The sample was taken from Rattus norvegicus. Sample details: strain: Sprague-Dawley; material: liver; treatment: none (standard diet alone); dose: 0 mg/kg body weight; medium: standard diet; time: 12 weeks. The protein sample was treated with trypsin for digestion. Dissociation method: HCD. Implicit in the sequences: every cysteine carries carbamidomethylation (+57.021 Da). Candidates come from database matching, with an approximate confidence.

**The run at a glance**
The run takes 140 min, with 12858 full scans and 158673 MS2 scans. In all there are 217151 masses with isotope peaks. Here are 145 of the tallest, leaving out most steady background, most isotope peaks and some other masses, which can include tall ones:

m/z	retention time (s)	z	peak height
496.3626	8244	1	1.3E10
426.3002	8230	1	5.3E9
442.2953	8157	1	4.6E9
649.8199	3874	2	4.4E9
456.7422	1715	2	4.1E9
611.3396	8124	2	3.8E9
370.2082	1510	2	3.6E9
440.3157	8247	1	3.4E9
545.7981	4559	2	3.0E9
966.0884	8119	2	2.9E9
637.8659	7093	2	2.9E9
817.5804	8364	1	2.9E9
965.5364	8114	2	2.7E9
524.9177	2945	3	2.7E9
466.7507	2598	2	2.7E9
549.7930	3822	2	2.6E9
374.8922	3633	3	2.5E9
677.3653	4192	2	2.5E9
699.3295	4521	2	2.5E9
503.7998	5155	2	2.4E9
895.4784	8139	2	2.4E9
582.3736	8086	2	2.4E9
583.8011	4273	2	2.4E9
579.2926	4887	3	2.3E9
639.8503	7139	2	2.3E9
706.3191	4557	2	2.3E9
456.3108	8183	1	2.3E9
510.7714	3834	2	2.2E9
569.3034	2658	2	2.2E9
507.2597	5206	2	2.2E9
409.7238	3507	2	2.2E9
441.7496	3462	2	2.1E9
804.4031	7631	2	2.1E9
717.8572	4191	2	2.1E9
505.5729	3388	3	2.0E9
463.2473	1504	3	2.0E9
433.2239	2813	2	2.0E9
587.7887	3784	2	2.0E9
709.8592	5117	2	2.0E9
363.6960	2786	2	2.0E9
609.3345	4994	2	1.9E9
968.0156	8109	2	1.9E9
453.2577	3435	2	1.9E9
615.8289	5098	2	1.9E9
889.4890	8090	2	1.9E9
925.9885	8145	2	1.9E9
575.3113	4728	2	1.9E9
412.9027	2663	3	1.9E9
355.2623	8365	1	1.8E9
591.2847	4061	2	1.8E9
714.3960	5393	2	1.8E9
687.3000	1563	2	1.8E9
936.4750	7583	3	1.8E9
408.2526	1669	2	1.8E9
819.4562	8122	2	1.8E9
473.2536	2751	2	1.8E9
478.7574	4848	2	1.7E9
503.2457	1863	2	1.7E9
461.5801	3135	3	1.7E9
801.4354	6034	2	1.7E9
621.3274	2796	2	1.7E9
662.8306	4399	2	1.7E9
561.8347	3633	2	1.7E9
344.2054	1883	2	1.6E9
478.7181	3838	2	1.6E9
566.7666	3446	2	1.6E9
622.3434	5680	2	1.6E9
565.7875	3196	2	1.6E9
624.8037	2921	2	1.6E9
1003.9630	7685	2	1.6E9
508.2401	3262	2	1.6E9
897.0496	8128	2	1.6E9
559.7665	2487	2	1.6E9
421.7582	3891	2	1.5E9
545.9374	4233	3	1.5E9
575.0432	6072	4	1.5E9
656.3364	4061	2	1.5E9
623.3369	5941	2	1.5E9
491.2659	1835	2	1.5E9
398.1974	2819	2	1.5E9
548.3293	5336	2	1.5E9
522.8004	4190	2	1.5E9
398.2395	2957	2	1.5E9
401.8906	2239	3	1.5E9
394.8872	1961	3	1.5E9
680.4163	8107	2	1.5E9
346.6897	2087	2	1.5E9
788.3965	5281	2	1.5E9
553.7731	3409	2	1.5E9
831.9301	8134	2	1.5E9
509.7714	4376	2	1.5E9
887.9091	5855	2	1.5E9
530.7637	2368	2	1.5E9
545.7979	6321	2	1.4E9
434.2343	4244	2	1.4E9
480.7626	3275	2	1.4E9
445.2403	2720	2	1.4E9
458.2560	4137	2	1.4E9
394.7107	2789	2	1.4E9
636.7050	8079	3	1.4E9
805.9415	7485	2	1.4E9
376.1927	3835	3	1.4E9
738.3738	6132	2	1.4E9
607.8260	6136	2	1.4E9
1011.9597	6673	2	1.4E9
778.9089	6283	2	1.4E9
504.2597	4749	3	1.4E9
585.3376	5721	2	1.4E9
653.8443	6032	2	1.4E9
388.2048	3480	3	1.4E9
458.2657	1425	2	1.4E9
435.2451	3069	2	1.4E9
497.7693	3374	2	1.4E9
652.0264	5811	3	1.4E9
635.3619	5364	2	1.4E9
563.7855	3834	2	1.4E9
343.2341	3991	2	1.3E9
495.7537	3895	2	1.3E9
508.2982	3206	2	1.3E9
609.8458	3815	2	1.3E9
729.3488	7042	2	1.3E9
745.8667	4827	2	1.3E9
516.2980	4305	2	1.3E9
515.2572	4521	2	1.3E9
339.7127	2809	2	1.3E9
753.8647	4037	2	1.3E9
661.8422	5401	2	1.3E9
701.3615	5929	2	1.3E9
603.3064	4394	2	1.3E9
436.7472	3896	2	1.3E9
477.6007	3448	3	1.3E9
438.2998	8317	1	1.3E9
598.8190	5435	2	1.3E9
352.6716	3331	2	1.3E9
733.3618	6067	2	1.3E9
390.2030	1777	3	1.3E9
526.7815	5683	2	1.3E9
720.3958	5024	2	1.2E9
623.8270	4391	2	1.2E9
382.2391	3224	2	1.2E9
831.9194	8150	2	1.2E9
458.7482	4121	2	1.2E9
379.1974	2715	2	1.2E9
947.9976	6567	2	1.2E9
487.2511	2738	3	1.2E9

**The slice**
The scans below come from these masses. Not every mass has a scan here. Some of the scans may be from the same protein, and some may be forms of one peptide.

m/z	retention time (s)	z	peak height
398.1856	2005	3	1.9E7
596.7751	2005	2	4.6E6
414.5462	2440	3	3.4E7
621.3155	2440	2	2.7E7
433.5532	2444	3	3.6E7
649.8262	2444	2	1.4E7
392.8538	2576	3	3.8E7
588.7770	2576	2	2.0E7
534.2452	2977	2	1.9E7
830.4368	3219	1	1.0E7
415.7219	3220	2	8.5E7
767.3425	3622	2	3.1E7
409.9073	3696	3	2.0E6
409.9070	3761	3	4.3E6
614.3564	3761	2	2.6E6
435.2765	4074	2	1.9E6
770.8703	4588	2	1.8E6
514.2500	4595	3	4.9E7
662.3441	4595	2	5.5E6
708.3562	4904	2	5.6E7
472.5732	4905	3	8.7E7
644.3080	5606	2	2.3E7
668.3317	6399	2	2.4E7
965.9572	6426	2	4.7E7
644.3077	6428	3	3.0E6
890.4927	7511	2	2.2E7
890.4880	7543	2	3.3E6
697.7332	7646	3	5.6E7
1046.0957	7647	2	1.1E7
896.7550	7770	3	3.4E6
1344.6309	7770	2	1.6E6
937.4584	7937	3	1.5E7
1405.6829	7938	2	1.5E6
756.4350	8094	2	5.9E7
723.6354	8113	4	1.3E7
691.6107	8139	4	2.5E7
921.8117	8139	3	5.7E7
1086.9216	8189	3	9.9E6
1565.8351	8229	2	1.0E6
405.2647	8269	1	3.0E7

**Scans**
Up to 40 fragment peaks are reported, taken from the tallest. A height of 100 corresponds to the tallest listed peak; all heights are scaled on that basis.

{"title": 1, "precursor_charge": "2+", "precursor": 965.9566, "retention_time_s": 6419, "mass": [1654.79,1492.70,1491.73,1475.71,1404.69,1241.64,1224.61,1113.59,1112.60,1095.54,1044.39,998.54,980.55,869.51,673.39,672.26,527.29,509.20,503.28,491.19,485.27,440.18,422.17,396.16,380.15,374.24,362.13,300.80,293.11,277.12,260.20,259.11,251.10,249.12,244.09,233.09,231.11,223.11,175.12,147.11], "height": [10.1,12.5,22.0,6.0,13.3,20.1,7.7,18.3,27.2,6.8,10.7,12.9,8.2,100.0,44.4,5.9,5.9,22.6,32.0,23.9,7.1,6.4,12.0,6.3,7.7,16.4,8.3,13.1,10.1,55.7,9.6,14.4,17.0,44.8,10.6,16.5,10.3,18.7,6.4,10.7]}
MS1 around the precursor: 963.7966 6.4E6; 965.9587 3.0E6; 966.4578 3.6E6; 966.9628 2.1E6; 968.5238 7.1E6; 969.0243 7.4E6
Peak assignments: 147.11 -> y1 | 260.20 -> y2 | 374.24 -> y3 | 503.28 -> y4 | 673.39 -> y6 | 869.51 -> y8 | 998.54 -> y9 | 1112.60 -> y10 | 1241.64 -> y11 | 1404.69 -> y12 | 1491.73 -> y13 | 1654.79 -> y14 | 277.12 -> b2 | 440.18 -> b3 | 485.27 -> y4-18 | 980.55 -> y9-18 | 1224.61 -> y11-17 | 259.11 -> b2-18 | 422.17 -> b3-18 | 509.20 -> b4-18 | 672.26 -> b5-18 | 1044.39 -> b8-18 | 249.12 -> a2 | 223.11 -> int. YS-28 | 233.09 -> int. YS-18 | 244.09 -> int. EN | 251.10 -> int. YS | 293.11 -> int. YE
Possible sequences:
1. EFYSYENEPVGIENLK	firm
From: Microsomal triglyceride transfer protein large subunit (Mttp, D4A1W8)

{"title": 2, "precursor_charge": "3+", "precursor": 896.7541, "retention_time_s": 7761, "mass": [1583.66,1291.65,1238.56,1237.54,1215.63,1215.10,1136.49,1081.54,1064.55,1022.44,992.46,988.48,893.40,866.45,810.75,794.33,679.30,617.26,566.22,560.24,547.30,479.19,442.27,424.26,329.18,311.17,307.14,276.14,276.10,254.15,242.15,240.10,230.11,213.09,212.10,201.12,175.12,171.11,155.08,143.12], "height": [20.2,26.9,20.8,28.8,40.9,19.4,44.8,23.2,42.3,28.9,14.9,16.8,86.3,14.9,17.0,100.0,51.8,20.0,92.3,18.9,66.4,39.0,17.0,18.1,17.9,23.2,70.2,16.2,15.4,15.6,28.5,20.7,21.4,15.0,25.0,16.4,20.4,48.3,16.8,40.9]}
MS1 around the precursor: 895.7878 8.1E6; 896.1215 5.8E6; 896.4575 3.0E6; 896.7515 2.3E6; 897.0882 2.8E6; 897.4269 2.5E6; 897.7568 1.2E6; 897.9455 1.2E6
Peak assignments: 307.14 -> y2 | 479.19 -> y4 | 240.10 -> y4(2+) | 566.22 -> y5 | 679.30 -> y6 | 794.33 -> y7 | 893.40 -> y8 | 1022.44 -> y9 | 1136.49 -> y10 | 1237.54 -> y11 | 171.11 -> b2 | 242.15 -> b3 | 329.18 -> b4 | 442.27 -> b5 | 560.24 -> y10-17(2+) | 311.17 -> b4-18 | 424.26 -> b5-18 | 143.12 -> a2 | 201.12 -> int. SL | 276.14 -> int. FQ
Possible sequences:
1. GLASLFQM(ox)QLTSGTTNEVDISGDCK	firm
From: Microsomal triglyceride transfer protein large subunit (Mttp, D4A1W8)

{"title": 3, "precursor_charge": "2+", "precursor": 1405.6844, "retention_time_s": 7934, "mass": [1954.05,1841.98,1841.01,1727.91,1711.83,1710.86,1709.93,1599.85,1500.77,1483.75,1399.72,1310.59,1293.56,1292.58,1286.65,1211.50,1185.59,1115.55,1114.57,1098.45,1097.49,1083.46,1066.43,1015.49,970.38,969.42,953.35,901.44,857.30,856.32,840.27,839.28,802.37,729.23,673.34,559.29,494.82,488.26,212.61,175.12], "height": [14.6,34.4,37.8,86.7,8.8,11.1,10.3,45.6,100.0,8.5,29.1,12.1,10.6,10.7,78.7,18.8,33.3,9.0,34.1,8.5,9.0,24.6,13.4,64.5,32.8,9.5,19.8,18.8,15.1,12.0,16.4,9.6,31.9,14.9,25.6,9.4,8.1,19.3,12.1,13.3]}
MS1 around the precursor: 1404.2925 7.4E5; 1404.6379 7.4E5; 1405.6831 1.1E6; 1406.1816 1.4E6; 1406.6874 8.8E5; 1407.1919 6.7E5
Peak assignments: 175.12 -> y1 | 488.26 -> y4 | 559.29 -> y5 | 673.34 -> y6 | 802.37 -> y7 | 901.44 -> y8 | 1015.49 -> y9 | 1114.57 -> y10 | 1185.59 -> y11 | 1286.65 -> y12 | 1399.72 -> y13 | 1500.77 -> y14 | 1599.85 -> y15 | 1727.91 -> y16 | 1841.01 -> y17 | 1954.05 -> y18 | 729.23 -> b7 | 857.30 -> b8 | 970.38 -> b9 | 1083.46 -> b10 | 1211.50 -> b11 | 1310.59 -> b12 | 1483.75 -> y14-17 | 1710.86 -> y16-17 | 839.28 -> b8-18 | 840.27 -> b8-17 | 953.35 -> b9-17 | 1066.43 -> b10-17 | 1292.58 -> b12-18 | 1293.56 -> b12-17
Possible sequences:
1. NPDGDDDQLIQVTITAVNVENAGQQR	firm
From: Microsomal triglyceride transfer protein large subunit (Mttp, D4A1W8)

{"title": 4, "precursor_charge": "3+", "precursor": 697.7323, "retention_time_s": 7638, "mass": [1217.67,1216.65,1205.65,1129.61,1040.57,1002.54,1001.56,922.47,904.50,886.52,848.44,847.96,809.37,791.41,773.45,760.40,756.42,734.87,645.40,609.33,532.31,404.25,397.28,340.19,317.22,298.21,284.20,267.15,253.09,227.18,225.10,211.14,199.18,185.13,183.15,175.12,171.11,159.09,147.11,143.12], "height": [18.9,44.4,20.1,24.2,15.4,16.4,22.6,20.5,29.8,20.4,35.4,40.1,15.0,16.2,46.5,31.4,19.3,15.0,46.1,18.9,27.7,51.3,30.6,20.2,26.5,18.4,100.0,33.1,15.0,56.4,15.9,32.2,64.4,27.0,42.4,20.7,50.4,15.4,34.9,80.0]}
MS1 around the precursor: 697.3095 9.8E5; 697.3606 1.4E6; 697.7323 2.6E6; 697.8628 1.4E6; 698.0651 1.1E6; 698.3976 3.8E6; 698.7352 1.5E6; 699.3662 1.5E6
Peak assignments: 147.11 -> y1 | 317.22 -> y3 | 404.25 -> y4 | 532.31 -> y5 | 645.40 -> y6 | 773.45 -> y7 | 886.52 -> y8 | 1001.56 -> y9 | 1129.61 -> y10 | 1216.65 -> y11 | 734.87 -> y13(2+) | 791.41 -> y14(2+) | 847.96 -> y15(2+) | 904.50 -> y16(2+) | 171.11 -> b2 | 284.20 -> b3 | 397.28 -> b4 | 1205.65 -> b11 | 756.42 -> y7-17 | 143.12 -> a2 | 199.18 -> int. LI-28 | 225.10 -> int. HS | 227.18 -> int. LI | 253.09 -> int. DH
Possible sequences:
1. GLILLIDHSQDIQLQSGLK	firm
From: Microsomal triglyceride transfer protein large subunit (Mttp, D4A1W8)

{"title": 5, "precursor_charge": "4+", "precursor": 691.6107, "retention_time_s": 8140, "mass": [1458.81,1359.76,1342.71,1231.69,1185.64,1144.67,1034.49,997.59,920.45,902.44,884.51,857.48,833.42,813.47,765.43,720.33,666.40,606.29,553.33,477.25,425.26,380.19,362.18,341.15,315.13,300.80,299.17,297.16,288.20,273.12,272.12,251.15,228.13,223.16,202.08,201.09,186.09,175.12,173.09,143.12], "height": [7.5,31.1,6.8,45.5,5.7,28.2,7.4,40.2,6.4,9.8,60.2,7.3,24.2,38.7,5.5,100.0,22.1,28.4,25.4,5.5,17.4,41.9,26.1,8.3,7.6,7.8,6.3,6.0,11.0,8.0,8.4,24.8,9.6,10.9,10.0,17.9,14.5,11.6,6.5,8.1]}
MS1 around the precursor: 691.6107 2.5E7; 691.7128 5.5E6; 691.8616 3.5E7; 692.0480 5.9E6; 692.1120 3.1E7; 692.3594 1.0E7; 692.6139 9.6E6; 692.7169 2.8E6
Peak assignments: 175.12 -> y1 | 288.20 -> y2 | 425.26 -> y3 | 553.33 -> y4 | 666.40 -> y5 | 813.47 -> y6 | 884.51 -> y7 | 997.59 -> y8 | 1144.67 -> y9 | 1231.69 -> y10 | 1359.76 -> y11 | 1458.81 -> y12 | 765.43 -> y13(2+) | 251.15 -> b2 | 380.19 -> b3 | 477.25 -> b4 | 606.29 -> b5 | 720.33 -> b6 | 833.42 -> b7 | 920.45 -> b8 | 1034.49 -> b9 | 1342.71 -> y11-17 | 362.18 -> b3-18 | 902.44 -> b8-18 | 223.16 -> a2 | 173.09 -> int. AE-28 | 186.09 -> int. NA | 201.09 -> int. AE | 202.08 -> int. SN | 228.13 -> int. NL | 272.12 -> int. AEA | 273.12 -> int. SNA | 299.17 -> int. AVQ | 315.13 -> int. NAE | 341.15 -> int. PEN
Possible sequences:
1. HLEPENLSNAEAVQSFLAFIQHLR	firm
From: Microsomal triglyceride transfer protein large subunit (Mttp, D4A1W8)

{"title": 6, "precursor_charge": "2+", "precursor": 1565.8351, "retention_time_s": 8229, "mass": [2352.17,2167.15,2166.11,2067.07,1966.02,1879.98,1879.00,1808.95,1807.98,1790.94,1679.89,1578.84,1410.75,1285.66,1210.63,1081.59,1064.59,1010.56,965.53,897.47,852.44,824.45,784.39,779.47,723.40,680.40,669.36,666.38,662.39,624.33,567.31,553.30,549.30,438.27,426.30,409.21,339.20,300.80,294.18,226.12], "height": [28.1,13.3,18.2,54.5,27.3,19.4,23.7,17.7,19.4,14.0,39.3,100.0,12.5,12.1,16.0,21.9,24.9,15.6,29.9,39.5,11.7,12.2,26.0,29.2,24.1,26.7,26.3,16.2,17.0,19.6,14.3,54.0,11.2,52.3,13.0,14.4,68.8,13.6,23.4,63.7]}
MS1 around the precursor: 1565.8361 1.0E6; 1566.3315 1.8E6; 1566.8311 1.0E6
Peak assignments: 294.18 -> y2 | 409.21 -> y3 | 669.36 -> y5 | 784.39 -> y6 | 897.47 -> y7 | 1010.56 -> y8 | 1081.59 -> y9 | 1210.63 -> y10 | 1410.75 -> y12 | 1578.84 -> y14 | 1679.89 -> y15 | 1879.00 -> y17 | 1966.02 -> y18 | 2067.07 -> y19 | 2166.11 -> y20 | 567.31 -> b5 | 680.40 -> b6 | 779.47 -> b7 | 965.53 -> b9 | 1064.59 -> b10 | 549.30 -> b5-18 | 662.39 -> b6-18 | 226.12 -> int. PQ | 339.20 -> int. LPQ | 438.27 -> int. VLPQ | 553.30 -> int. PQLVD | 624.33 -> int. PQLVDA
Possible sequences:
1. EVLPQLVDAVTSAQTPASLEAILDFLDFK	firm
From: Microsomal triglyceride transfer protein large subunit (Mttp, D4A1W8)

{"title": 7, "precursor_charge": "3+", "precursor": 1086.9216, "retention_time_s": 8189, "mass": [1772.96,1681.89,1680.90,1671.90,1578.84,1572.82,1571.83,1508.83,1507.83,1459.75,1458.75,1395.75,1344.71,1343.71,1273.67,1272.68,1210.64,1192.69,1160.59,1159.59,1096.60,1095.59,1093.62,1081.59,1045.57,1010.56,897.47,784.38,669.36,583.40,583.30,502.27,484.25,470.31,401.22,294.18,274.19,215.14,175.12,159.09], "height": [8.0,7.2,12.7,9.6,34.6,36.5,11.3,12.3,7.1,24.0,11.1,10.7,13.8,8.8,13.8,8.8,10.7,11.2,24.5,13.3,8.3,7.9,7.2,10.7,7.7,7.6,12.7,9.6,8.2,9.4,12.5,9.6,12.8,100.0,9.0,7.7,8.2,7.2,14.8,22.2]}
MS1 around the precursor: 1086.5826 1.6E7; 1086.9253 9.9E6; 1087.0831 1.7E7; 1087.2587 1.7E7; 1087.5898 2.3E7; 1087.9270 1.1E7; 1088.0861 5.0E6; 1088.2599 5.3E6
Relative to scan 6, the neutral mass is about 128.09 Da heavier. Shared peaks include scan 6's y2, y5, y6, y7, y8, y9, y10 and y14. Shifted by that mass: scan 6's b9 to 1093.62 (b10 here), b10 to 1192.69 (b11 here).
Peak assignments: 294.18 -> y2 | 669.36 -> y5 | 784.38 -> y6 | 897.47 -> y7 | 1010.56 -> y8 | 1081.59 -> y9 | 1210.64 -> y10 | 1578.84 -> y14 | 1093.62 -> b10 | 1192.69 -> b11 | 1680.90 -> b16 | 1273.67 -> y24-18(2+)
Possible sequences:
1. KEVLPQLVDAVTSAQTPASLEAILDFLDFK	good
From: Microsomal triglyceride transfer protein large subunit (Mttp, D4A1W8)
Likely interfering peptide: TLWTVLDAIDQM(ox)WLPVVR/2 at m/z 1086.58, with 175.12 -> y1 | 215.14 -> b2 | 274.19 -> y2 | 401.22 -> b3 | 470.31 -> y4 | 502.27 -> b4 | 583.40 -> y5 | 1159.59 -> y9 | 1272.68 -> y10 | 1343.71 -> y11 | 1571.83 -> y13

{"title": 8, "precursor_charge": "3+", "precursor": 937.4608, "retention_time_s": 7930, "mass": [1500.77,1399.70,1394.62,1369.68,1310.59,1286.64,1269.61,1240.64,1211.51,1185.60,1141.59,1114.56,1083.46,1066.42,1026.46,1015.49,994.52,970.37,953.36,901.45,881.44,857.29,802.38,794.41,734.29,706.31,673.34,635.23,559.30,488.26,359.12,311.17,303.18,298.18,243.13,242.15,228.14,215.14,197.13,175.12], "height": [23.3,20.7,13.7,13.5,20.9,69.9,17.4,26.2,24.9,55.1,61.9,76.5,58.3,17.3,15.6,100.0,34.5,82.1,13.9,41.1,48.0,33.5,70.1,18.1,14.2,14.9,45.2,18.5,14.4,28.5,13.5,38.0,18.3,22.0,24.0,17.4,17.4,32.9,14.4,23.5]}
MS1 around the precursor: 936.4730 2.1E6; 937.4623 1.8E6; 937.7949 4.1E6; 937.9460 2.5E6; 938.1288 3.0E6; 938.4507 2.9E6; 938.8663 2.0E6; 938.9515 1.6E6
Same neutral mass as scan 3, in a different charge state and at about the same time. The peaks in common include that scan's y6, y7, y8, y9, y10, y11, y12 and y14.
Peak assignments: 175.12 -> y1 | 303.18 -> y2 | 488.26 -> y4 | 559.30 -> y5 | 673.34 -> y6 | 802.38 -> y7 | 901.45 -> y8 | 1015.49 -> y9 | 1114.56 -> y10 | 1185.60 -> y11 | 1286.64 -> y12 | 1500.77 -> y14 | 857.29 -> b8 | 970.37 -> b9 | 1083.46 -> b10 | 1211.51 -> b11 | 1310.59 -> b12 | 1269.61 -> y12-17 | 1066.42 -> b10-17 | 197.13 -> int. TI-18 | 215.14 -> int. TI | 228.14 -> int. QV | 242.15 -> int. QL | 359.12 -> int. DDQ
Possible sequences:
1. NPDGDDDQLIQVTITAVNVENAGQQR	firm
From: Microsomal triglyceride transfer protein large subunit (Mttp, D4A1W8)

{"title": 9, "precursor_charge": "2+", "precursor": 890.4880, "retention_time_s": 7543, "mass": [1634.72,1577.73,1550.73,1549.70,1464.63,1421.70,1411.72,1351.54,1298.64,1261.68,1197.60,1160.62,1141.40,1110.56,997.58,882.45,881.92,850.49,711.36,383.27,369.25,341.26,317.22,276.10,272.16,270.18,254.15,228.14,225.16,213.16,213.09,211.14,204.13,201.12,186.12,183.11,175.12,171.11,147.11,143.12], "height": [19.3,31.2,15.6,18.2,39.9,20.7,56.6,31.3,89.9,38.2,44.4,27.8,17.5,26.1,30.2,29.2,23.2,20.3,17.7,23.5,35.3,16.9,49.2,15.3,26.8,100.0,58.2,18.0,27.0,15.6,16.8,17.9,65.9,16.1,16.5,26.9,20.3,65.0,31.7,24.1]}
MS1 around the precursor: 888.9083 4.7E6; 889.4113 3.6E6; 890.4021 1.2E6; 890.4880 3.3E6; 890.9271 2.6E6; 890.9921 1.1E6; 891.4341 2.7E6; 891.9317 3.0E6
Peak assignments: 147.11 -> y1 | 882.45 -> y8 | 1110.56 -> y10 | 1197.60 -> y11 | 1298.64 -> y12 | 1411.72 -> y13 | 171.11 -> b2 | 270.18 -> b3 | 369.25 -> b4 | 143.12 -> a2 | 341.26 -> a4 | 383.27 -> int. AVVI
Possible sequences:
1. VAVVITSDITVDSSFVK	firm
From: Microsomal triglyceride transfer protein large subunit (Mttp, D4A1W8)

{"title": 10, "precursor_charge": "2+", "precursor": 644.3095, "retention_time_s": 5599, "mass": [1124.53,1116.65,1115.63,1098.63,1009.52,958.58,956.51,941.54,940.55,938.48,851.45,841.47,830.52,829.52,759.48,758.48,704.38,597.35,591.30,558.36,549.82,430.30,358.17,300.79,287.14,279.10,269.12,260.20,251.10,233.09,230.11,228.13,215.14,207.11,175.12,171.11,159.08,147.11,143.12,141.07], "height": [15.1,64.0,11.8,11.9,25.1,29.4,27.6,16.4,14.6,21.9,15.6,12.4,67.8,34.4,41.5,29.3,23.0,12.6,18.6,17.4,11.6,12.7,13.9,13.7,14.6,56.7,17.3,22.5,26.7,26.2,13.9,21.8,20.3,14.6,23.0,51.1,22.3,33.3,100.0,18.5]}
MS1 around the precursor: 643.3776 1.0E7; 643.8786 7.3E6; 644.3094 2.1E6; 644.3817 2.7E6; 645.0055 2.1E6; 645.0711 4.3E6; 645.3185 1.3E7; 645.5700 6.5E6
Peak assignments: 147.11 -> y1 | 591.30 -> y5 | 704.38 -> y6 | 851.45 -> y7 | 938.48 -> y8 | 1009.52 -> y9 | 1124.53 -> y10 | 279.10 -> b2 | 251.10 -> a2
Possible sequences:
1. YDASFITDEVK	firm
From: Microsomal triglyceride transfer protein large subunit (Mttp, D4A1W8)
Likely interfering peptide: AVGTQALSGAGLLK/2 at m/z 643.38, with 171.11 -> b2 | 228.13 -> b3 | 260.20 -> y2 | 430.30 -> y4 | 558.36 -> y6 | 758.48 -> y8 | 829.52 -> y9 | 1115.63 -> y12

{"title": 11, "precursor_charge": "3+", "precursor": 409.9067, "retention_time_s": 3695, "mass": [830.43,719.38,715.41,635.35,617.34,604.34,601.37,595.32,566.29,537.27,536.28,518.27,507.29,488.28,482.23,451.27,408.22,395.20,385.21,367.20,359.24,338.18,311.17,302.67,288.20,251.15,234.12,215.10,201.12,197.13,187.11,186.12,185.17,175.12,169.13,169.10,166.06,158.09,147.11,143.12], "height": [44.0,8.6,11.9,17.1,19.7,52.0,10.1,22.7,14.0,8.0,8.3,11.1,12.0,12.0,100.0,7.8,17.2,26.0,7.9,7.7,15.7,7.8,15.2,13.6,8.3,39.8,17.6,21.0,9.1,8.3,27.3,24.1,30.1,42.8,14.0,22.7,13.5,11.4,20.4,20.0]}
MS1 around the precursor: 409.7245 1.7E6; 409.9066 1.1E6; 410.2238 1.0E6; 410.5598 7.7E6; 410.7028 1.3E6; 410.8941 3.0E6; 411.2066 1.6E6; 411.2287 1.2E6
Peak assignments: 175.12 -> y1 | 288.20 -> y2 | 359.24 -> y3 | 488.28 -> y4 | 601.37 -> y5 | 715.41 -> y6 | 830.43 -> y7 | 158.09 -> y1-17 | 185.17 -> a2
Possible sequences:
1. IVGKDNLEALR	firm
From: Microsomal triglyceride transfer protein large subunit (Mttp, D4A1W8)

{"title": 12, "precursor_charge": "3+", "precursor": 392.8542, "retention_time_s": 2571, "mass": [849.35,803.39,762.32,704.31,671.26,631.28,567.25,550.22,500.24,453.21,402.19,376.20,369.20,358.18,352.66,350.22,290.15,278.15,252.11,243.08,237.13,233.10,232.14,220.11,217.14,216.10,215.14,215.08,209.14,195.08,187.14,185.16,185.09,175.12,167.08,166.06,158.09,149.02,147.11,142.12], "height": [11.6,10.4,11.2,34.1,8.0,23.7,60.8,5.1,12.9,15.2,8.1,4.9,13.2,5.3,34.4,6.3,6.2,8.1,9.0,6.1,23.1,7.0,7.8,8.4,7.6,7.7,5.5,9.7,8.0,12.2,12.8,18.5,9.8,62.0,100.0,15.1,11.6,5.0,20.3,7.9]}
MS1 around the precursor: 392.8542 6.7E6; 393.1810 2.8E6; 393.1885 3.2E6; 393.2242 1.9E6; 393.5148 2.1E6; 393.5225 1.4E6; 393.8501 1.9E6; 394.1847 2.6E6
Peak assignments: 175.12 -> y1 | 290.15 -> y2 | 453.21 -> y3 | 567.25 -> y4 | 704.31 -> y5 | 352.66 -> y5(2+) | 402.19 -> y6(2+) | 158.09 -> y1-17 | 550.22 -> y4-17 | 243.08 -> b2-18 | 233.10 -> a2 | 350.22 -> int. IVH
Possible sequences:
1. EMIVHNYDR	firm
From: Microsomal triglyceride transfer protein large subunit (Mttp, D4A1W8)

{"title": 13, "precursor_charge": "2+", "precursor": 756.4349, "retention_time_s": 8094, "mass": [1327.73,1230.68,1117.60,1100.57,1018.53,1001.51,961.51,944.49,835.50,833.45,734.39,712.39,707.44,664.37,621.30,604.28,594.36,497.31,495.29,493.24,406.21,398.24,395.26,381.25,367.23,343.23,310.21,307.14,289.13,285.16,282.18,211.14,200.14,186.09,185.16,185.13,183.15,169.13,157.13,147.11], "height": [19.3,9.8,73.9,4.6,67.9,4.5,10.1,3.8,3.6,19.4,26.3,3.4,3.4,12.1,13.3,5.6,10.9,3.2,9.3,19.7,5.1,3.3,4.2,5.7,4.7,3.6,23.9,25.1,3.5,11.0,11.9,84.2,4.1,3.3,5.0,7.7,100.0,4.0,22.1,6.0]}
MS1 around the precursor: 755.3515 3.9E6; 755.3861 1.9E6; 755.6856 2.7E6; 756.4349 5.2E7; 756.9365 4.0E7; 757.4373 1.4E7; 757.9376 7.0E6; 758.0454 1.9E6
Peak assignments: 147.11 -> y1 | 307.14 -> y2 | 406.21 -> y3 | 493.24 -> y4 | 621.30 -> y5 | 734.39 -> y6 | 833.45 -> y7 | 961.51 -> y8 | 1018.53 -> y9 | 1117.60 -> y10 | 1230.68 -> y11 | 1327.73 -> y12 | 664.37 -> y12(2+) | 185.13 -> b2 | 282.18 -> b3 | 395.26 -> b4 | 289.13 -> y2-18 | 604.28 -> y5-17 | 944.49 -> y8-17 | 1001.51 -> y9-17 | 1100.57 -> y10-17 | 712.39 -> y13-17(2+) | 157.13 -> a2 | 183.15 -> int. IP-28 | 186.09 -> int. GQ | 211.14 -> int. IP | 285.16 -> int. VGQ | 310.21 -> int. PIV | 367.23 -> int. PIVG | 398.24 -> int. IVGQ | 495.29 -> int. PIVGQ | 594.36 -> int. PIVGQV
Possible sequences:
1. AIPIVGQVLQSVCK	firm
From: Microsomal triglyceride transfer protein large subunit (Mttp, D4A1W8)

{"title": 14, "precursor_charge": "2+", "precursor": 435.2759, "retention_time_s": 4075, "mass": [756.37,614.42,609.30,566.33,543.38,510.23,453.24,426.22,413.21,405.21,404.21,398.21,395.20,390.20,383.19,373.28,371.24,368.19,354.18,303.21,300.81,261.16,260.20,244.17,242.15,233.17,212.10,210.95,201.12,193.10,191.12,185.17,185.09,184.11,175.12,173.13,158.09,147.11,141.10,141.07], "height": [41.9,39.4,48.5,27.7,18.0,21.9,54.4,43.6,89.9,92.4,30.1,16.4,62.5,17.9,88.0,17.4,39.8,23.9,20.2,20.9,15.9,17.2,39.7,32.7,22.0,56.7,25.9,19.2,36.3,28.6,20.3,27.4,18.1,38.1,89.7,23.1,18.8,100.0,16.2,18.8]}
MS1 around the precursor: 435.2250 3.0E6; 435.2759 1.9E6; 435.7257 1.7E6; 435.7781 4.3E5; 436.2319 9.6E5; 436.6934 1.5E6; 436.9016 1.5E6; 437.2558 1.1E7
Peak assignments: 147.11 -> y1 | 260.20 -> y2 | 373.28 -> y3 | 543.38 -> y5 | 614.42 -> y6 | 185.09 -> b2 | 398.21 -> b5
Possible sequences:
1. T(-h2o)TAAAVILK	tentative
2. TT(-h2o)AAAVILK	tentative
From: Microsomal triglyceride transfer protein large subunit (Mttp, D4A1W8)

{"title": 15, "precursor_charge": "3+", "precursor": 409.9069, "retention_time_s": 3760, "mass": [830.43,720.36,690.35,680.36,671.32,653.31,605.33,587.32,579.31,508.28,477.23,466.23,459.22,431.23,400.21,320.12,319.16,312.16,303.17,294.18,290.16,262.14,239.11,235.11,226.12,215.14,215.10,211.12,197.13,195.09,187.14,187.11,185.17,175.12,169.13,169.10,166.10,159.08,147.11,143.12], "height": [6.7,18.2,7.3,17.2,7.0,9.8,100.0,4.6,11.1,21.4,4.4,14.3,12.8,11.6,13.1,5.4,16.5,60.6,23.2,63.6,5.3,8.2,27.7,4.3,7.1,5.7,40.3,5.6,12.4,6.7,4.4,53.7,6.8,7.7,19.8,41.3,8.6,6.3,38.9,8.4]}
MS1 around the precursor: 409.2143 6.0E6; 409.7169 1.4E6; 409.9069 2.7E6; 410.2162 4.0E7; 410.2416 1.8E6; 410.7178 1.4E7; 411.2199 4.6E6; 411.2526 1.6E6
Peak assignments: 175.12 -> y1 | 830.43 -> y7 | 508.28 -> y9(2+) | 185.17 -> a2
Possible sequences:
1. IVGKDNLEALR	good
From: Microsomal triglyceride transfer protein large subunit (Mttp, D4A1W8)

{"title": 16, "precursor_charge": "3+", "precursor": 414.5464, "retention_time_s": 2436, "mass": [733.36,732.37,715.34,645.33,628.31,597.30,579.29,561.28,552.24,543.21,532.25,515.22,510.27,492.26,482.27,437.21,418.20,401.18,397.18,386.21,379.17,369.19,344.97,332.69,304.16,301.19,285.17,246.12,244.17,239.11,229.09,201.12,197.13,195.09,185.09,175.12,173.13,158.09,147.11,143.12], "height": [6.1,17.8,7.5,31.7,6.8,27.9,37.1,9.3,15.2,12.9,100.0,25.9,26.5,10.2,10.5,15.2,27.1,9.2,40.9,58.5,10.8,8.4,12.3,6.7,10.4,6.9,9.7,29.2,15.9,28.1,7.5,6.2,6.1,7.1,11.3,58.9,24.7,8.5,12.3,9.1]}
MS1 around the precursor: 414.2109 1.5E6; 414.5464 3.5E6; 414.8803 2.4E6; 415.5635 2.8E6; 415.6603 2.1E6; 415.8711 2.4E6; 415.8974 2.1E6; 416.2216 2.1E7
Peak assignments: 175.12 -> y1 | 304.16 -> y2 | 418.20 -> y3 | 532.25 -> y4 | 645.33 -> y5 | 732.37 -> y6 | 239.11 -> b2 | 397.18 -> b4 | 510.27 -> b5 | 597.30 -> b6 | 158.09 -> y1-17 | 401.18 -> y3-17 | 515.22 -> y4-17 | 628.31 -> y5-17 | 715.34 -> y6-17 | 379.17 -> b4-18 | 492.26 -> b5-18 | 579.29 -> b6-18 | 369.19 -> a4 | 482.27 -> a5 | 173.13 -> int. LS-28 | 201.12 -> int. LS | 229.09 -> int. NN
Possible sequences:
1. HTTGLSLNNER	firm
From: Microsomal triglyceride transfer protein large subunit (Mttp, D4A1W8)

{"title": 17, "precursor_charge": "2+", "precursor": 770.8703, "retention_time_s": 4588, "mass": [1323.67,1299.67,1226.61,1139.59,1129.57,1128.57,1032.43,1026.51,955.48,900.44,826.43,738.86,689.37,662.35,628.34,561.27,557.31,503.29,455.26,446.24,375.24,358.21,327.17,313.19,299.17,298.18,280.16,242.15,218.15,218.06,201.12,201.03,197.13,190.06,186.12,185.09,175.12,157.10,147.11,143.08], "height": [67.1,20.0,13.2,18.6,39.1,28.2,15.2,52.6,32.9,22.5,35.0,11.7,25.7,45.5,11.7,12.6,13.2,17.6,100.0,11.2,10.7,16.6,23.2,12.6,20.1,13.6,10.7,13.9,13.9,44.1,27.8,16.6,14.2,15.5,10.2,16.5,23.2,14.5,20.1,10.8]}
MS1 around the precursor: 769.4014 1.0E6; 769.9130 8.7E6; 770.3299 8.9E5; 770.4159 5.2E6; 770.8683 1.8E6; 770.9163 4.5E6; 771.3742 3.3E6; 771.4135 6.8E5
Peak assignments: 175.12 -> y1 | 375.24 -> y3 | 503.29 -> y4 | 689.37 -> y5 | 826.43 -> y6 | 955.48 -> y7 | 1026.51 -> y8 | 1139.59 -> y9 | 1226.61 -> y10 | 1323.67 -> y11 | 662.35 -> y11(2+) | 218.06 -> b2 | 358.21 -> y3-17 | 190.06 -> a2 | 157.10 -> int. PS-28 | 185.09 -> int. PS | 201.12 -> int. SL | 280.16 -> int. PSL-18 | 298.18 -> int. PSL
Possible sequences:
1. GCPSLAEHWQSIR	firm
From: Microsomal triglyceride transfer protein large subunit (Mttp, D4A1W8)

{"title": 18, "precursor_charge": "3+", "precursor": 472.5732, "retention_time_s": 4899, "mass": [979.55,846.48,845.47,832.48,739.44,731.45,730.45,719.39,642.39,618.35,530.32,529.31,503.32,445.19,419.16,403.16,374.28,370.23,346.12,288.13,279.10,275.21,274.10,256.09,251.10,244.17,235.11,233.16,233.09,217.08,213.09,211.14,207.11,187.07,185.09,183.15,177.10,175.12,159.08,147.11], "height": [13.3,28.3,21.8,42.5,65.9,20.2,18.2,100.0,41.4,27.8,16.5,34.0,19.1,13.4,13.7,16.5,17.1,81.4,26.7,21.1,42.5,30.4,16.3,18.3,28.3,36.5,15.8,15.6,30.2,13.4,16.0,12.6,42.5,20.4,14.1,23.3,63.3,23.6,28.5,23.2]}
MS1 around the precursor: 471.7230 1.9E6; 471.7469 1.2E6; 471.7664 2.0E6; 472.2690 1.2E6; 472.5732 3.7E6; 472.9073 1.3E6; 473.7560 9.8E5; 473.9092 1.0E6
Relative to scan 10, this peptide measures about 128.09 Da heavier. Shared peaks include that scan's b2 and y1. Shifted by that mass: scan 10's y5 to 719.39 (y6 here), y6 to 832.48 (y7 here), y7 to 979.55 (y8 here).
Peak assignments: 147.11 -> y1 | 275.21 -> y2 | 374.28 -> y3 | 503.32 -> y4 | 618.35 -> y5 | 719.39 -> y6 | 832.48 -> y7 | 979.55 -> y8 | 279.10 -> b2 | 419.16 -> b4-18 | 251.10 -> a2 | 256.09 -> int. DAS-18 | 274.10 -> int. DAS | 346.12 -> int. TDE | 445.19 -> int. TDEV
Possible sequences:
1. YDASFITDEVKK	firm
From: Microsomal triglyceride transfer protein large subunit (Mttp, D4A1W8)

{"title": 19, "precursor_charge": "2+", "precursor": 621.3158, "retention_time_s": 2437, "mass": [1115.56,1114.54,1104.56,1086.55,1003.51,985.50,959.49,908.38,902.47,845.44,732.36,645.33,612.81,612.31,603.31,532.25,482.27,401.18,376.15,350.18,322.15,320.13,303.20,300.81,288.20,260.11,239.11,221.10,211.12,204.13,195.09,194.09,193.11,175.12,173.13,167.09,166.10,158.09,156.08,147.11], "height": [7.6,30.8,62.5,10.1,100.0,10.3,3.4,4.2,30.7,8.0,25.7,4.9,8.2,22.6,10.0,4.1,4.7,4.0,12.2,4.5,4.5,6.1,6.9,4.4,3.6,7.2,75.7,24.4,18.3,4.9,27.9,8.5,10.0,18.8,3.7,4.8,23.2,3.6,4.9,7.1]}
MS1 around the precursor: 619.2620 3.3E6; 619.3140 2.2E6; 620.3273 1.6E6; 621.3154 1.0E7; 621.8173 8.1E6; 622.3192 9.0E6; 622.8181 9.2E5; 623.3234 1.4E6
Same neutral mass as scan 16, at another charge and at about the same time. The peaks in common include scan 16's b2, y1, y4, y5 and y6.
Peak assignments: 175.12 -> y1 | 532.25 -> y4 | 645.33 -> y5 | 732.36 -> y6 | 845.44 -> y7 | 902.47 -> y8 | 1003.51 -> y9 | 1104.56 -> y10 | 239.11 -> b2 | 158.09 -> y1-17 | 401.18 -> y3-17 | 985.50 -> y9-18 | 1086.55 -> y10-18 | 221.10 -> b2-18 | 322.15 -> b3-18 | 211.12 -> a2 | 612.31 -> precursor-18(2+) | 612.81 -> precursor-17(2+)
Possible sequences:
1. HTTGLSLNNER	firm
From: Microsomal triglyceride transfer protein large subunit (Mttp, D4A1W8)

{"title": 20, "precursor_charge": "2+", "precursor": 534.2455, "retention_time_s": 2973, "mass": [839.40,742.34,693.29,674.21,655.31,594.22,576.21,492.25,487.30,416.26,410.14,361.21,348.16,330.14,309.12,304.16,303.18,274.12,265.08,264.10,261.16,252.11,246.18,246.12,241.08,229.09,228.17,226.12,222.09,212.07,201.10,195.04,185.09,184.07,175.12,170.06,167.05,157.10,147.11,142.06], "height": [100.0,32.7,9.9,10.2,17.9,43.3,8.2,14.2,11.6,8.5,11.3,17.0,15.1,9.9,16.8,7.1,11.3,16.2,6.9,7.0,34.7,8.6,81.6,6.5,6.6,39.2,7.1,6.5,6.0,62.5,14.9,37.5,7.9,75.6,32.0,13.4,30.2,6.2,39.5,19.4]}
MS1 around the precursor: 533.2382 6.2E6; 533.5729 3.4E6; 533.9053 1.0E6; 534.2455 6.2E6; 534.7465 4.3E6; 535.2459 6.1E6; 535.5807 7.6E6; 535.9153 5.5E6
Peak assignments: 147.11 -> y1 | 246.18 -> y2 | 361.21 -> y3 | 492.25 -> y4 | 655.31 -> y5 | 742.34 -> y6 | 839.40 -> y7 | 229.09 -> b2 | 228.17 -> y2-18 | 212.07 -> b2-17 | 309.12 -> b3-17 | 201.10 -> a2 | 157.10 -> int. PS-28 | 185.09 -> int. PS | 330.14 -> int. PSY-18 | 348.16 -> int. PSY | 410.14 -> int. YMD | 594.22 -> int. PSYMD | 693.29 -> int. PSYMDV
Possible sequences:
1. NNPSYMDVK	firm
From: Microsomal triglyceride transfer protein large subunit (Mttp, D4A1W8)

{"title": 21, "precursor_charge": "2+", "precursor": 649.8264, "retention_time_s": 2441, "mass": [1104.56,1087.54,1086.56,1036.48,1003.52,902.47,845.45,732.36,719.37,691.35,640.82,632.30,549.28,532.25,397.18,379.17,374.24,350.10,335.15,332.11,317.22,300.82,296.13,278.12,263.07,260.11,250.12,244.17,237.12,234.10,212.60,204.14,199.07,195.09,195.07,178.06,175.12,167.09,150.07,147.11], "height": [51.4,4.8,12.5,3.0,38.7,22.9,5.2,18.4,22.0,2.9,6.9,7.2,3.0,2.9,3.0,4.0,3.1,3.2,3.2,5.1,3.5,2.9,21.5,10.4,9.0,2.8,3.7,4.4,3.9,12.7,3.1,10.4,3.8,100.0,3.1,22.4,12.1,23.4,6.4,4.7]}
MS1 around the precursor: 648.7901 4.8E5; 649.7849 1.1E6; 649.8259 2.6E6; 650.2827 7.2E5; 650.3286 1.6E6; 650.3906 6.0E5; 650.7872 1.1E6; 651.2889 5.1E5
Compared with scan 16, the neutral mass is about 57.02 Da heavier. Shared peaks include scan 16's y1, y4 and y6. Moved by the same mass: that scan's b2 to 296.13 (b3 here).
Peak assignments: 175.12 -> y1 | 532.25 -> y4 | 732.36 -> y6 | 845.45 -> y7 | 902.47 -> y8 | 1003.52 -> y9 | 1104.56 -> y10 | 195.09 -> b2 | 296.13 -> b3 | 397.18 -> b4 | 1086.56 -> y10-18 | 1087.54 -> y10-17 | 278.12 -> b3-18 | 379.17 -> b4-18 | 549.28 -> b6-18 | 167.09 -> a2 | 640.82 -> precursor-18(2+)
Possible sequences:
1. GHTTGLSLNNER	firm
From: Microsomal triglyceride transfer protein large subunit (Mttp, D4A1W8)

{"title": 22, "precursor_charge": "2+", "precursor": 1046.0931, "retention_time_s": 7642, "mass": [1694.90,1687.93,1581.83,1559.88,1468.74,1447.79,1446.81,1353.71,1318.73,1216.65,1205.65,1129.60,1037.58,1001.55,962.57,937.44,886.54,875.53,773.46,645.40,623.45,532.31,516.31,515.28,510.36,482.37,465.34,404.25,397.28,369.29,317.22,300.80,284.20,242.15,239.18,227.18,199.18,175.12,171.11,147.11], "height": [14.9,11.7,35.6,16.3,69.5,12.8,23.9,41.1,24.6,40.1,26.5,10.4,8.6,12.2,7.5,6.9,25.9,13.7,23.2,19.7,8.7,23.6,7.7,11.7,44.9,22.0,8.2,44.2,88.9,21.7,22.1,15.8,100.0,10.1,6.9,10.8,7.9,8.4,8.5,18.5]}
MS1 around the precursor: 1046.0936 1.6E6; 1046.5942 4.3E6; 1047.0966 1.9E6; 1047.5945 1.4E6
The same neutral mass as scan 4, at another charge and at about the same time. The peaks in common include scan 4's y4, y5, y6, y7, y8, y9, y10 and y11.
Peak assignments: 147.11 -> y1 | 317.22 -> y3 | 404.25 -> y4 | 532.31 -> y5 | 645.40 -> y6 | 773.46 -> y7 | 886.54 -> y8 | 1001.55 -> y9 | 1129.60 -> y10 | 1216.65 -> y11 | 1353.71 -> y12 | 1468.74 -> y13 | 1581.83 -> y14 | 1694.90 -> y15 | 171.11 -> b2 | 284.20 -> b3 | 397.28 -> b4 | 510.36 -> b5 | 623.45 -> b6 | 875.53 -> b8 | 962.57 -> b9 | 1205.65 -> b11 | 1318.73 -> b12 | 1446.81 -> b13 | 1559.88 -> b14 | 1687.93 -> b15 | 515.28 -> y5-17 | 369.29 -> a4 | 482.37 -> a5 | 1037.58 -> precursor-17(2+) | 199.18 -> int. LI-28 | 227.18 -> int. LI | 242.15 -> int. IQ
Possible sequences:
1. GLILLIDHSQDIQLQSGLK	firm
From: Microsomal triglyceride transfer protein large subunit (Mttp, D4A1W8)

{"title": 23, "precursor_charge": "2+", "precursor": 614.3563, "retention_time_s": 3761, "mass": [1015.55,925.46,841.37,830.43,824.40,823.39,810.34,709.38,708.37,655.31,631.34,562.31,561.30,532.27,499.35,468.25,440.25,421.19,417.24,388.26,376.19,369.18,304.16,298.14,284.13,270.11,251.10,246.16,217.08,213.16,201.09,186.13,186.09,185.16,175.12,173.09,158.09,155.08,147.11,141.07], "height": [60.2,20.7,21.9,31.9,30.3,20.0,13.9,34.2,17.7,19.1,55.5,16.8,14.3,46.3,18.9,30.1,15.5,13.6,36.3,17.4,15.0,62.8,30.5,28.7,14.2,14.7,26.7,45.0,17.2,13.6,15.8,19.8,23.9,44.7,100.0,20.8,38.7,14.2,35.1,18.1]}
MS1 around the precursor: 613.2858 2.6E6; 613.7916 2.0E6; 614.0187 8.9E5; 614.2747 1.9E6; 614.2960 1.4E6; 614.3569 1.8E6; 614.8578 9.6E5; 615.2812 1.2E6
Peak assignments: 175.12 -> y1 | 830.43 -> y7 | 1015.55 -> y9 | 213.16 -> b2 | 158.09 -> y1-17 | 185.16 -> a2
Possible sequences:
1. IVGKDNLEALR	good
From: Microsomal triglyceride transfer protein large subunit (Mttp, D4A1W8)

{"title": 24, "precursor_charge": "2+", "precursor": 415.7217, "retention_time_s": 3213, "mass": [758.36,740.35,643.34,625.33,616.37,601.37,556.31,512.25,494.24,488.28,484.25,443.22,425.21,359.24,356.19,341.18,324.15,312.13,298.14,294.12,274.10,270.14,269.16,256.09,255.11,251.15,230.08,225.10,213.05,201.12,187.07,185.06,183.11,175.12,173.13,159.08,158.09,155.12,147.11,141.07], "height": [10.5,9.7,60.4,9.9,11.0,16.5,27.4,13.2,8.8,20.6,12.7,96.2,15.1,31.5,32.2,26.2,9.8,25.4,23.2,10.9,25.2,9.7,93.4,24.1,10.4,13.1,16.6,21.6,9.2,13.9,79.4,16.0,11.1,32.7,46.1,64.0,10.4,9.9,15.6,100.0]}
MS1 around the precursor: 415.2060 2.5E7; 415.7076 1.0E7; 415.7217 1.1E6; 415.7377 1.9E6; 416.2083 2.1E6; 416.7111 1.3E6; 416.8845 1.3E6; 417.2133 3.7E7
Relative to scan 11, the neutral mass is about 397.27 Da lighter. Shared peaks include scan 11's y1, y3, y4 and y5.
Peak assignments: 175.12 -> y1 | 359.24 -> y3 | 488.28 -> y4 | 601.37 -> y5 | 230.08 -> b2 | 158.09 -> y1-17 | 213.05 -> b2-17
Possible sequences:
1. DNLEALR	good
From: Microsomal triglyceride transfer protein large subunit (Mttp, D4A1W8)

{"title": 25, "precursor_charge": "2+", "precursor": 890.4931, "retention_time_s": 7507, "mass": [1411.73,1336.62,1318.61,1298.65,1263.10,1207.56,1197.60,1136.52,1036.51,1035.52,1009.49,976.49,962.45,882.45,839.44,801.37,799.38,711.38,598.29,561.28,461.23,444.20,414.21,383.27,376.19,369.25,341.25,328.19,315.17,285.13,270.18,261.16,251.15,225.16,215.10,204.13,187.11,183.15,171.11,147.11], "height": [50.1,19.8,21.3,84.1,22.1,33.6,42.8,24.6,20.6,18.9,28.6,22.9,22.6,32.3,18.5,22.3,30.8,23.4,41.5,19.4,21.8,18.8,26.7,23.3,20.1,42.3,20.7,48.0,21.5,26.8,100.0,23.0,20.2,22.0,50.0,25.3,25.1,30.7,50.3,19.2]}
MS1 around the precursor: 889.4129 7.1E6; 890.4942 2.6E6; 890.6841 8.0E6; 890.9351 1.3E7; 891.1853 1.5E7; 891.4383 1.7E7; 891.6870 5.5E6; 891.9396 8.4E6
The same precursor as scan 9. The peaks in common include scan 9's b2, b3, b4, y1, y8, y11, y12 and y13.
Peak assignments: 147.11 -> y1 | 882.45 -> y8 | 1197.60 -> y11 | 1298.65 -> y12 | 1411.73 -> y13 | 171.11 -> b2 | 270.18 -> b3 | 369.25 -> b4 | 341.25 -> a4 | 383.27 -> int. AVVI
Possible sequences:
1. VAVVITSDITVDSSFVK	good
From: Microsomal triglyceride transfer protein large subunit (Mttp, D4A1W8)
Likely interfering peptide: VDLFYLHFPDHGTPIEETLQACHQLHQEGK/4 at m/z 890.69, with 204.13 -> y2 | 215.10 -> b2 | 328.19 -> b3 | 461.23 -> y4 | 598.29 -> y5 | 711.38 -> y6 | 839.44 -> y7 | 976.49 -> y8 | 1035.52 -> b8 | 1136.52 -> y9 | 1207.56 -> y10

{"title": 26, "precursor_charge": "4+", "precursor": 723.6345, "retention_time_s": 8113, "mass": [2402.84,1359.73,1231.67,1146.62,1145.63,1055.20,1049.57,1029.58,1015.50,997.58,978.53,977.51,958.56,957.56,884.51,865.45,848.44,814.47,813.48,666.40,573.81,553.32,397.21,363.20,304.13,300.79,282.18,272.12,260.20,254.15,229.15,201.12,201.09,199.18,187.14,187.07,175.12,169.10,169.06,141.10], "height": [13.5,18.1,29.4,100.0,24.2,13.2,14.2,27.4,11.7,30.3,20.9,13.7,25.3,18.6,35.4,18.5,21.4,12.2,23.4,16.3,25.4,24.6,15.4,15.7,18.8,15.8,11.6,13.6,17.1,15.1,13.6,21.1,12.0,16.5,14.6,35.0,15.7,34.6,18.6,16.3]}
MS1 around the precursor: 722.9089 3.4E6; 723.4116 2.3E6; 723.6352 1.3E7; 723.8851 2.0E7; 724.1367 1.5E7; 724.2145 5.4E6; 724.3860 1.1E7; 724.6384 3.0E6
Against scan 5, the neutral mass is about 128.10 Da heavier. Recurring here: scan 5's y1, y4, y5, y6, y7, y8, y10 and y11. Shifted by that mass: scan 5's b6 to 848.44 (b7 here).
Peak assignments: 175.12 -> y1 | 553.32 -> y4 | 666.40 -> y5 | 813.48 -> y6 | 884.51 -> y7 | 997.58 -> y8 | 1231.67 -> y10 | 1359.73 -> y11 | 848.44 -> b7 | 272.12 -> int. AEA
Possible sequences:
1. KHLEPENLSNAEAVQSFLAFIQHLR	good
From: Microsomal triglyceride transfer protein large subunit (Mttp, D4A1W8)

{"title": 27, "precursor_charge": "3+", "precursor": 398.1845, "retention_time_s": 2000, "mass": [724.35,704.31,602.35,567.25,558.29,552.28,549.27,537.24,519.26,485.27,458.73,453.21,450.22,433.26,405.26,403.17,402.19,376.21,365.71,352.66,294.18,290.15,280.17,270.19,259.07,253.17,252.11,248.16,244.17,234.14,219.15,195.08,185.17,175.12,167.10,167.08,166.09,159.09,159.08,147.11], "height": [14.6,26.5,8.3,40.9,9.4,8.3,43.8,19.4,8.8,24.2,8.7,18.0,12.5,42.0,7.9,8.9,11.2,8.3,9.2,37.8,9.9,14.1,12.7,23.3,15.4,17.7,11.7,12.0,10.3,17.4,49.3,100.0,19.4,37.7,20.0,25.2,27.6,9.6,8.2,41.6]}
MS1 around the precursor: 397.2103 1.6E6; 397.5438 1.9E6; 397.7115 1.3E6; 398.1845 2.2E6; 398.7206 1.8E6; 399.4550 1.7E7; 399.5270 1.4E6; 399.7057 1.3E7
Relative to scan 12, this peptide measures about 15.99 Da heavier. Shared peaks include scan 12's y1, y2, y3, y4, y5, y5(2+) and y6(2+).
Peak assignments: 175.12 -> y1 | 290.15 -> y2 | 453.21 -> y3 | 567.25 -> y4 | 704.31 -> y5 | 352.66 -> y5(2+) | 402.19 -> y6(2+) | 458.73 -> y7(2+) | 450.22 -> y7-17(2+) | 259.07 -> b2-18
Possible sequences:
1. EM(ox)IVHNYDR	firm
From: Microsomal triglyceride transfer protein large subunit (Mttp, D4A1W8)

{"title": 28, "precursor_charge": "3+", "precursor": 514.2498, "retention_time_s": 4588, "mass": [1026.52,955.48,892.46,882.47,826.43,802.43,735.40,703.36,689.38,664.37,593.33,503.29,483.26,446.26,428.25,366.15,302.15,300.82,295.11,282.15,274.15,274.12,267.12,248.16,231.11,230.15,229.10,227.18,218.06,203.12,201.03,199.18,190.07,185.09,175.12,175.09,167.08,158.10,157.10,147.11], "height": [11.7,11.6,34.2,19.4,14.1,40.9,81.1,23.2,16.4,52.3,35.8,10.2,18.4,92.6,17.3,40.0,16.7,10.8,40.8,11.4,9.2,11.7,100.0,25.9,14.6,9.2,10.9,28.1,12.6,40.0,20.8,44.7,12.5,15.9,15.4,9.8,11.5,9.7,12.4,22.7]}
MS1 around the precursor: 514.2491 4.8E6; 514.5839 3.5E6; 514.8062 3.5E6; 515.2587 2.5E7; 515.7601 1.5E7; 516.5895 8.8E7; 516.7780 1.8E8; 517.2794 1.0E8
Same neutral mass as scan 17, in a different charge state and at about the same time. Shared peaks include that scan's b2, y1, y4, y5, y7 and y8.
Peak assignments: 175.12 -> y1 | 503.29 -> y4 | 689.38 -> y5 | 955.48 -> y7 | 1026.52 -> y8 | 218.06 -> b2 | 190.07 -> a2
Possible sequences:
1. GCPSLAEHWQSIR	good
From: Microsomal triglyceride transfer protein large subunit (Mttp, D4A1W8)

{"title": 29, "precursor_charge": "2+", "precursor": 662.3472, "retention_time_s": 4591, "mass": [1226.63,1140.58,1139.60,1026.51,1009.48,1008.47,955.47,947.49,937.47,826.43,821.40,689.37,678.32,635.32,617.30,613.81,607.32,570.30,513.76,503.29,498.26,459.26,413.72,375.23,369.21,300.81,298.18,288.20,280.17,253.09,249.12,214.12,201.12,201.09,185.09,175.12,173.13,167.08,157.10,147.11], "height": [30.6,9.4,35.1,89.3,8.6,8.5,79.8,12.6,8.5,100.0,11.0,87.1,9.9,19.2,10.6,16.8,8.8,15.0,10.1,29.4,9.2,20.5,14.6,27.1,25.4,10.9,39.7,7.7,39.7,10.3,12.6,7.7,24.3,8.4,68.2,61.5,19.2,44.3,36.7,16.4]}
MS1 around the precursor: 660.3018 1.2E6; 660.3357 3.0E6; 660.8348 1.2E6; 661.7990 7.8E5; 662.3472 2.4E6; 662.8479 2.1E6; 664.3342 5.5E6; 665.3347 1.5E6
Relative to scan 17, the neutral mass is about 217.05 Da lighter. Recurring here: scan 17's y3, y4, y5, y6, y7, y8, y9 and y10.
Peak assignments: 175.12 -> y1 | 288.20 -> y2 | 375.23 -> y3 | 503.29 -> y4 | 689.37 -> y5 | 826.43 -> y6 | 413.72 -> y6(2+) | 955.47 -> y7 | 1026.51 -> y8 | 513.76 -> y8(2+) | 1139.60 -> y9 | 570.30 -> y9(2+) | 1226.63 -> y10 | 613.81 -> y10(2+) | 185.09 -> b2 | 298.18 -> b3 | 369.21 -> b4 | 498.26 -> b5 | 635.32 -> b6 | 937.47 -> y7-18 | 1009.48 -> y8-17 | 167.08 -> b2-18 | 280.17 -> b3-18 | 617.30 -> b6-18 | 157.10 -> a2 | 607.32 -> a6 | 173.13 -> int. SL-28 | 201.09 -> int. AE | 201.12 -> int. SL
Possible sequences:
1. PSLAEHWQSIR	firm
From: Microsomal triglyceride transfer protein large subunit (Mttp, D4A1W8)

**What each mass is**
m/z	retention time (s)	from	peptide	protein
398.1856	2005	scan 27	EM(ox)IVHNYDR	Mttp
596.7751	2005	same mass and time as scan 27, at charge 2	EM(ox)IVHNYDR	Mttp
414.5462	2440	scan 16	HTTGLSLNNER	Mttp
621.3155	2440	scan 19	HTTGLSLNNER	Mttp
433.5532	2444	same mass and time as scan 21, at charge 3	GHTTGLSLNNER	Mttp
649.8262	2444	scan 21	GHTTGLSLNNER	Mttp
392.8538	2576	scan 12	EMIVHNYDR	Mttp
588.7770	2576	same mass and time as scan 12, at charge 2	EMIVHNYDR	Mttp
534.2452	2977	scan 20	NNPSYMDVK	Mttp
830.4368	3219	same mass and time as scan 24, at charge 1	DNLEALR	Mttp
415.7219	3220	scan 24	DNLEALR	Mttp
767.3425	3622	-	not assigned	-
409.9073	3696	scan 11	IVGKDNLEALR	Mttp
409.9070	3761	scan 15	IVGKDNLEALR	Mttp
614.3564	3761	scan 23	IVGKDNLEALR	Mttp
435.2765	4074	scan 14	T(-h2o)TAAAVILK (site uncertain)	Mttp
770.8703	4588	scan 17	GCPSLAEHWQSIR	Mttp
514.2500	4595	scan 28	GCPSLAEHWQSIR	Mttp
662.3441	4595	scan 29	PSLAEHWQSIR	Mttp
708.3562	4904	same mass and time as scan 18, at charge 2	YDASFITDEVKK	Mttp
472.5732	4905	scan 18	YDASFITDEVKK	Mttp
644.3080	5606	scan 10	YDASFITDEVK	Mttp
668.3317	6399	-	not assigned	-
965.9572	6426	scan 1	EFYSYENEPVGIENLK	Mttp
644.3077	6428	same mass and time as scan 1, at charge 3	EFYSYENEPVGIENLK	Mttp
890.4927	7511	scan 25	VAVVITSDITVDSSFVK	Mttp
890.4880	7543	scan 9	VAVVITSDITVDSSFVK	Mttp
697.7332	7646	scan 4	GLILLIDHSQDIQLQSGLK	Mttp
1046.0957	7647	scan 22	GLILLIDHSQDIQLQSGLK	Mttp
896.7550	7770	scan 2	GLASLFQM(ox)QLTSGTTNEVDISGDCK	Mttp
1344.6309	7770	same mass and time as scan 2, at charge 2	GLASLFQM(ox)QLTSGTTNEVDISGDCK	Mttp
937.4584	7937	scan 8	NPDGDDDQLIQVTITAVNVENAGQQR	Mttp
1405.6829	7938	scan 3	NPDGDDDQLIQVTITAVNVENAGQQR	Mttp
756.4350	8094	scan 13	AIPIVGQVLQSVCK	Mttp
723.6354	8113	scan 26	KHLEPENLSNAEAVQSFLAFIQHLR	Mttp
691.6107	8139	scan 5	HLEPENLSNAEAVQSFLAFIQHLR	Mttp
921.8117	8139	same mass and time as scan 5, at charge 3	HLEPENLSNAEAVQSFLAFIQHLR	Mttp
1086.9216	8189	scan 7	KEVLPQLVDAVTSAQTPASLEAILDFLDFK	Mttp
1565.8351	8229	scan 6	EVLPQLVDAVTSAQTPASLEAILDFLDFK	Mttp
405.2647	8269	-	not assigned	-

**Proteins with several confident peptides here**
- Scans 1, 2, 3, 4, 5, 6, 7, 8, 9, 10, 11, 12, 13, 14, 15, 16, 17, 18, 19, 20, 21, 22, 23, 24, 25, 26, 27, 28 and 29: 21 peptides of Microsomal triglyceride transfer protein large subunit (Mttp, D4A1W8). These scans cover residues 21-32, 71-96, 110-120, 134-149, 151-175, 286-337, 353-382, 511-522, 541-558, 599-607, 730-748 and 782-798 of its 896 residues.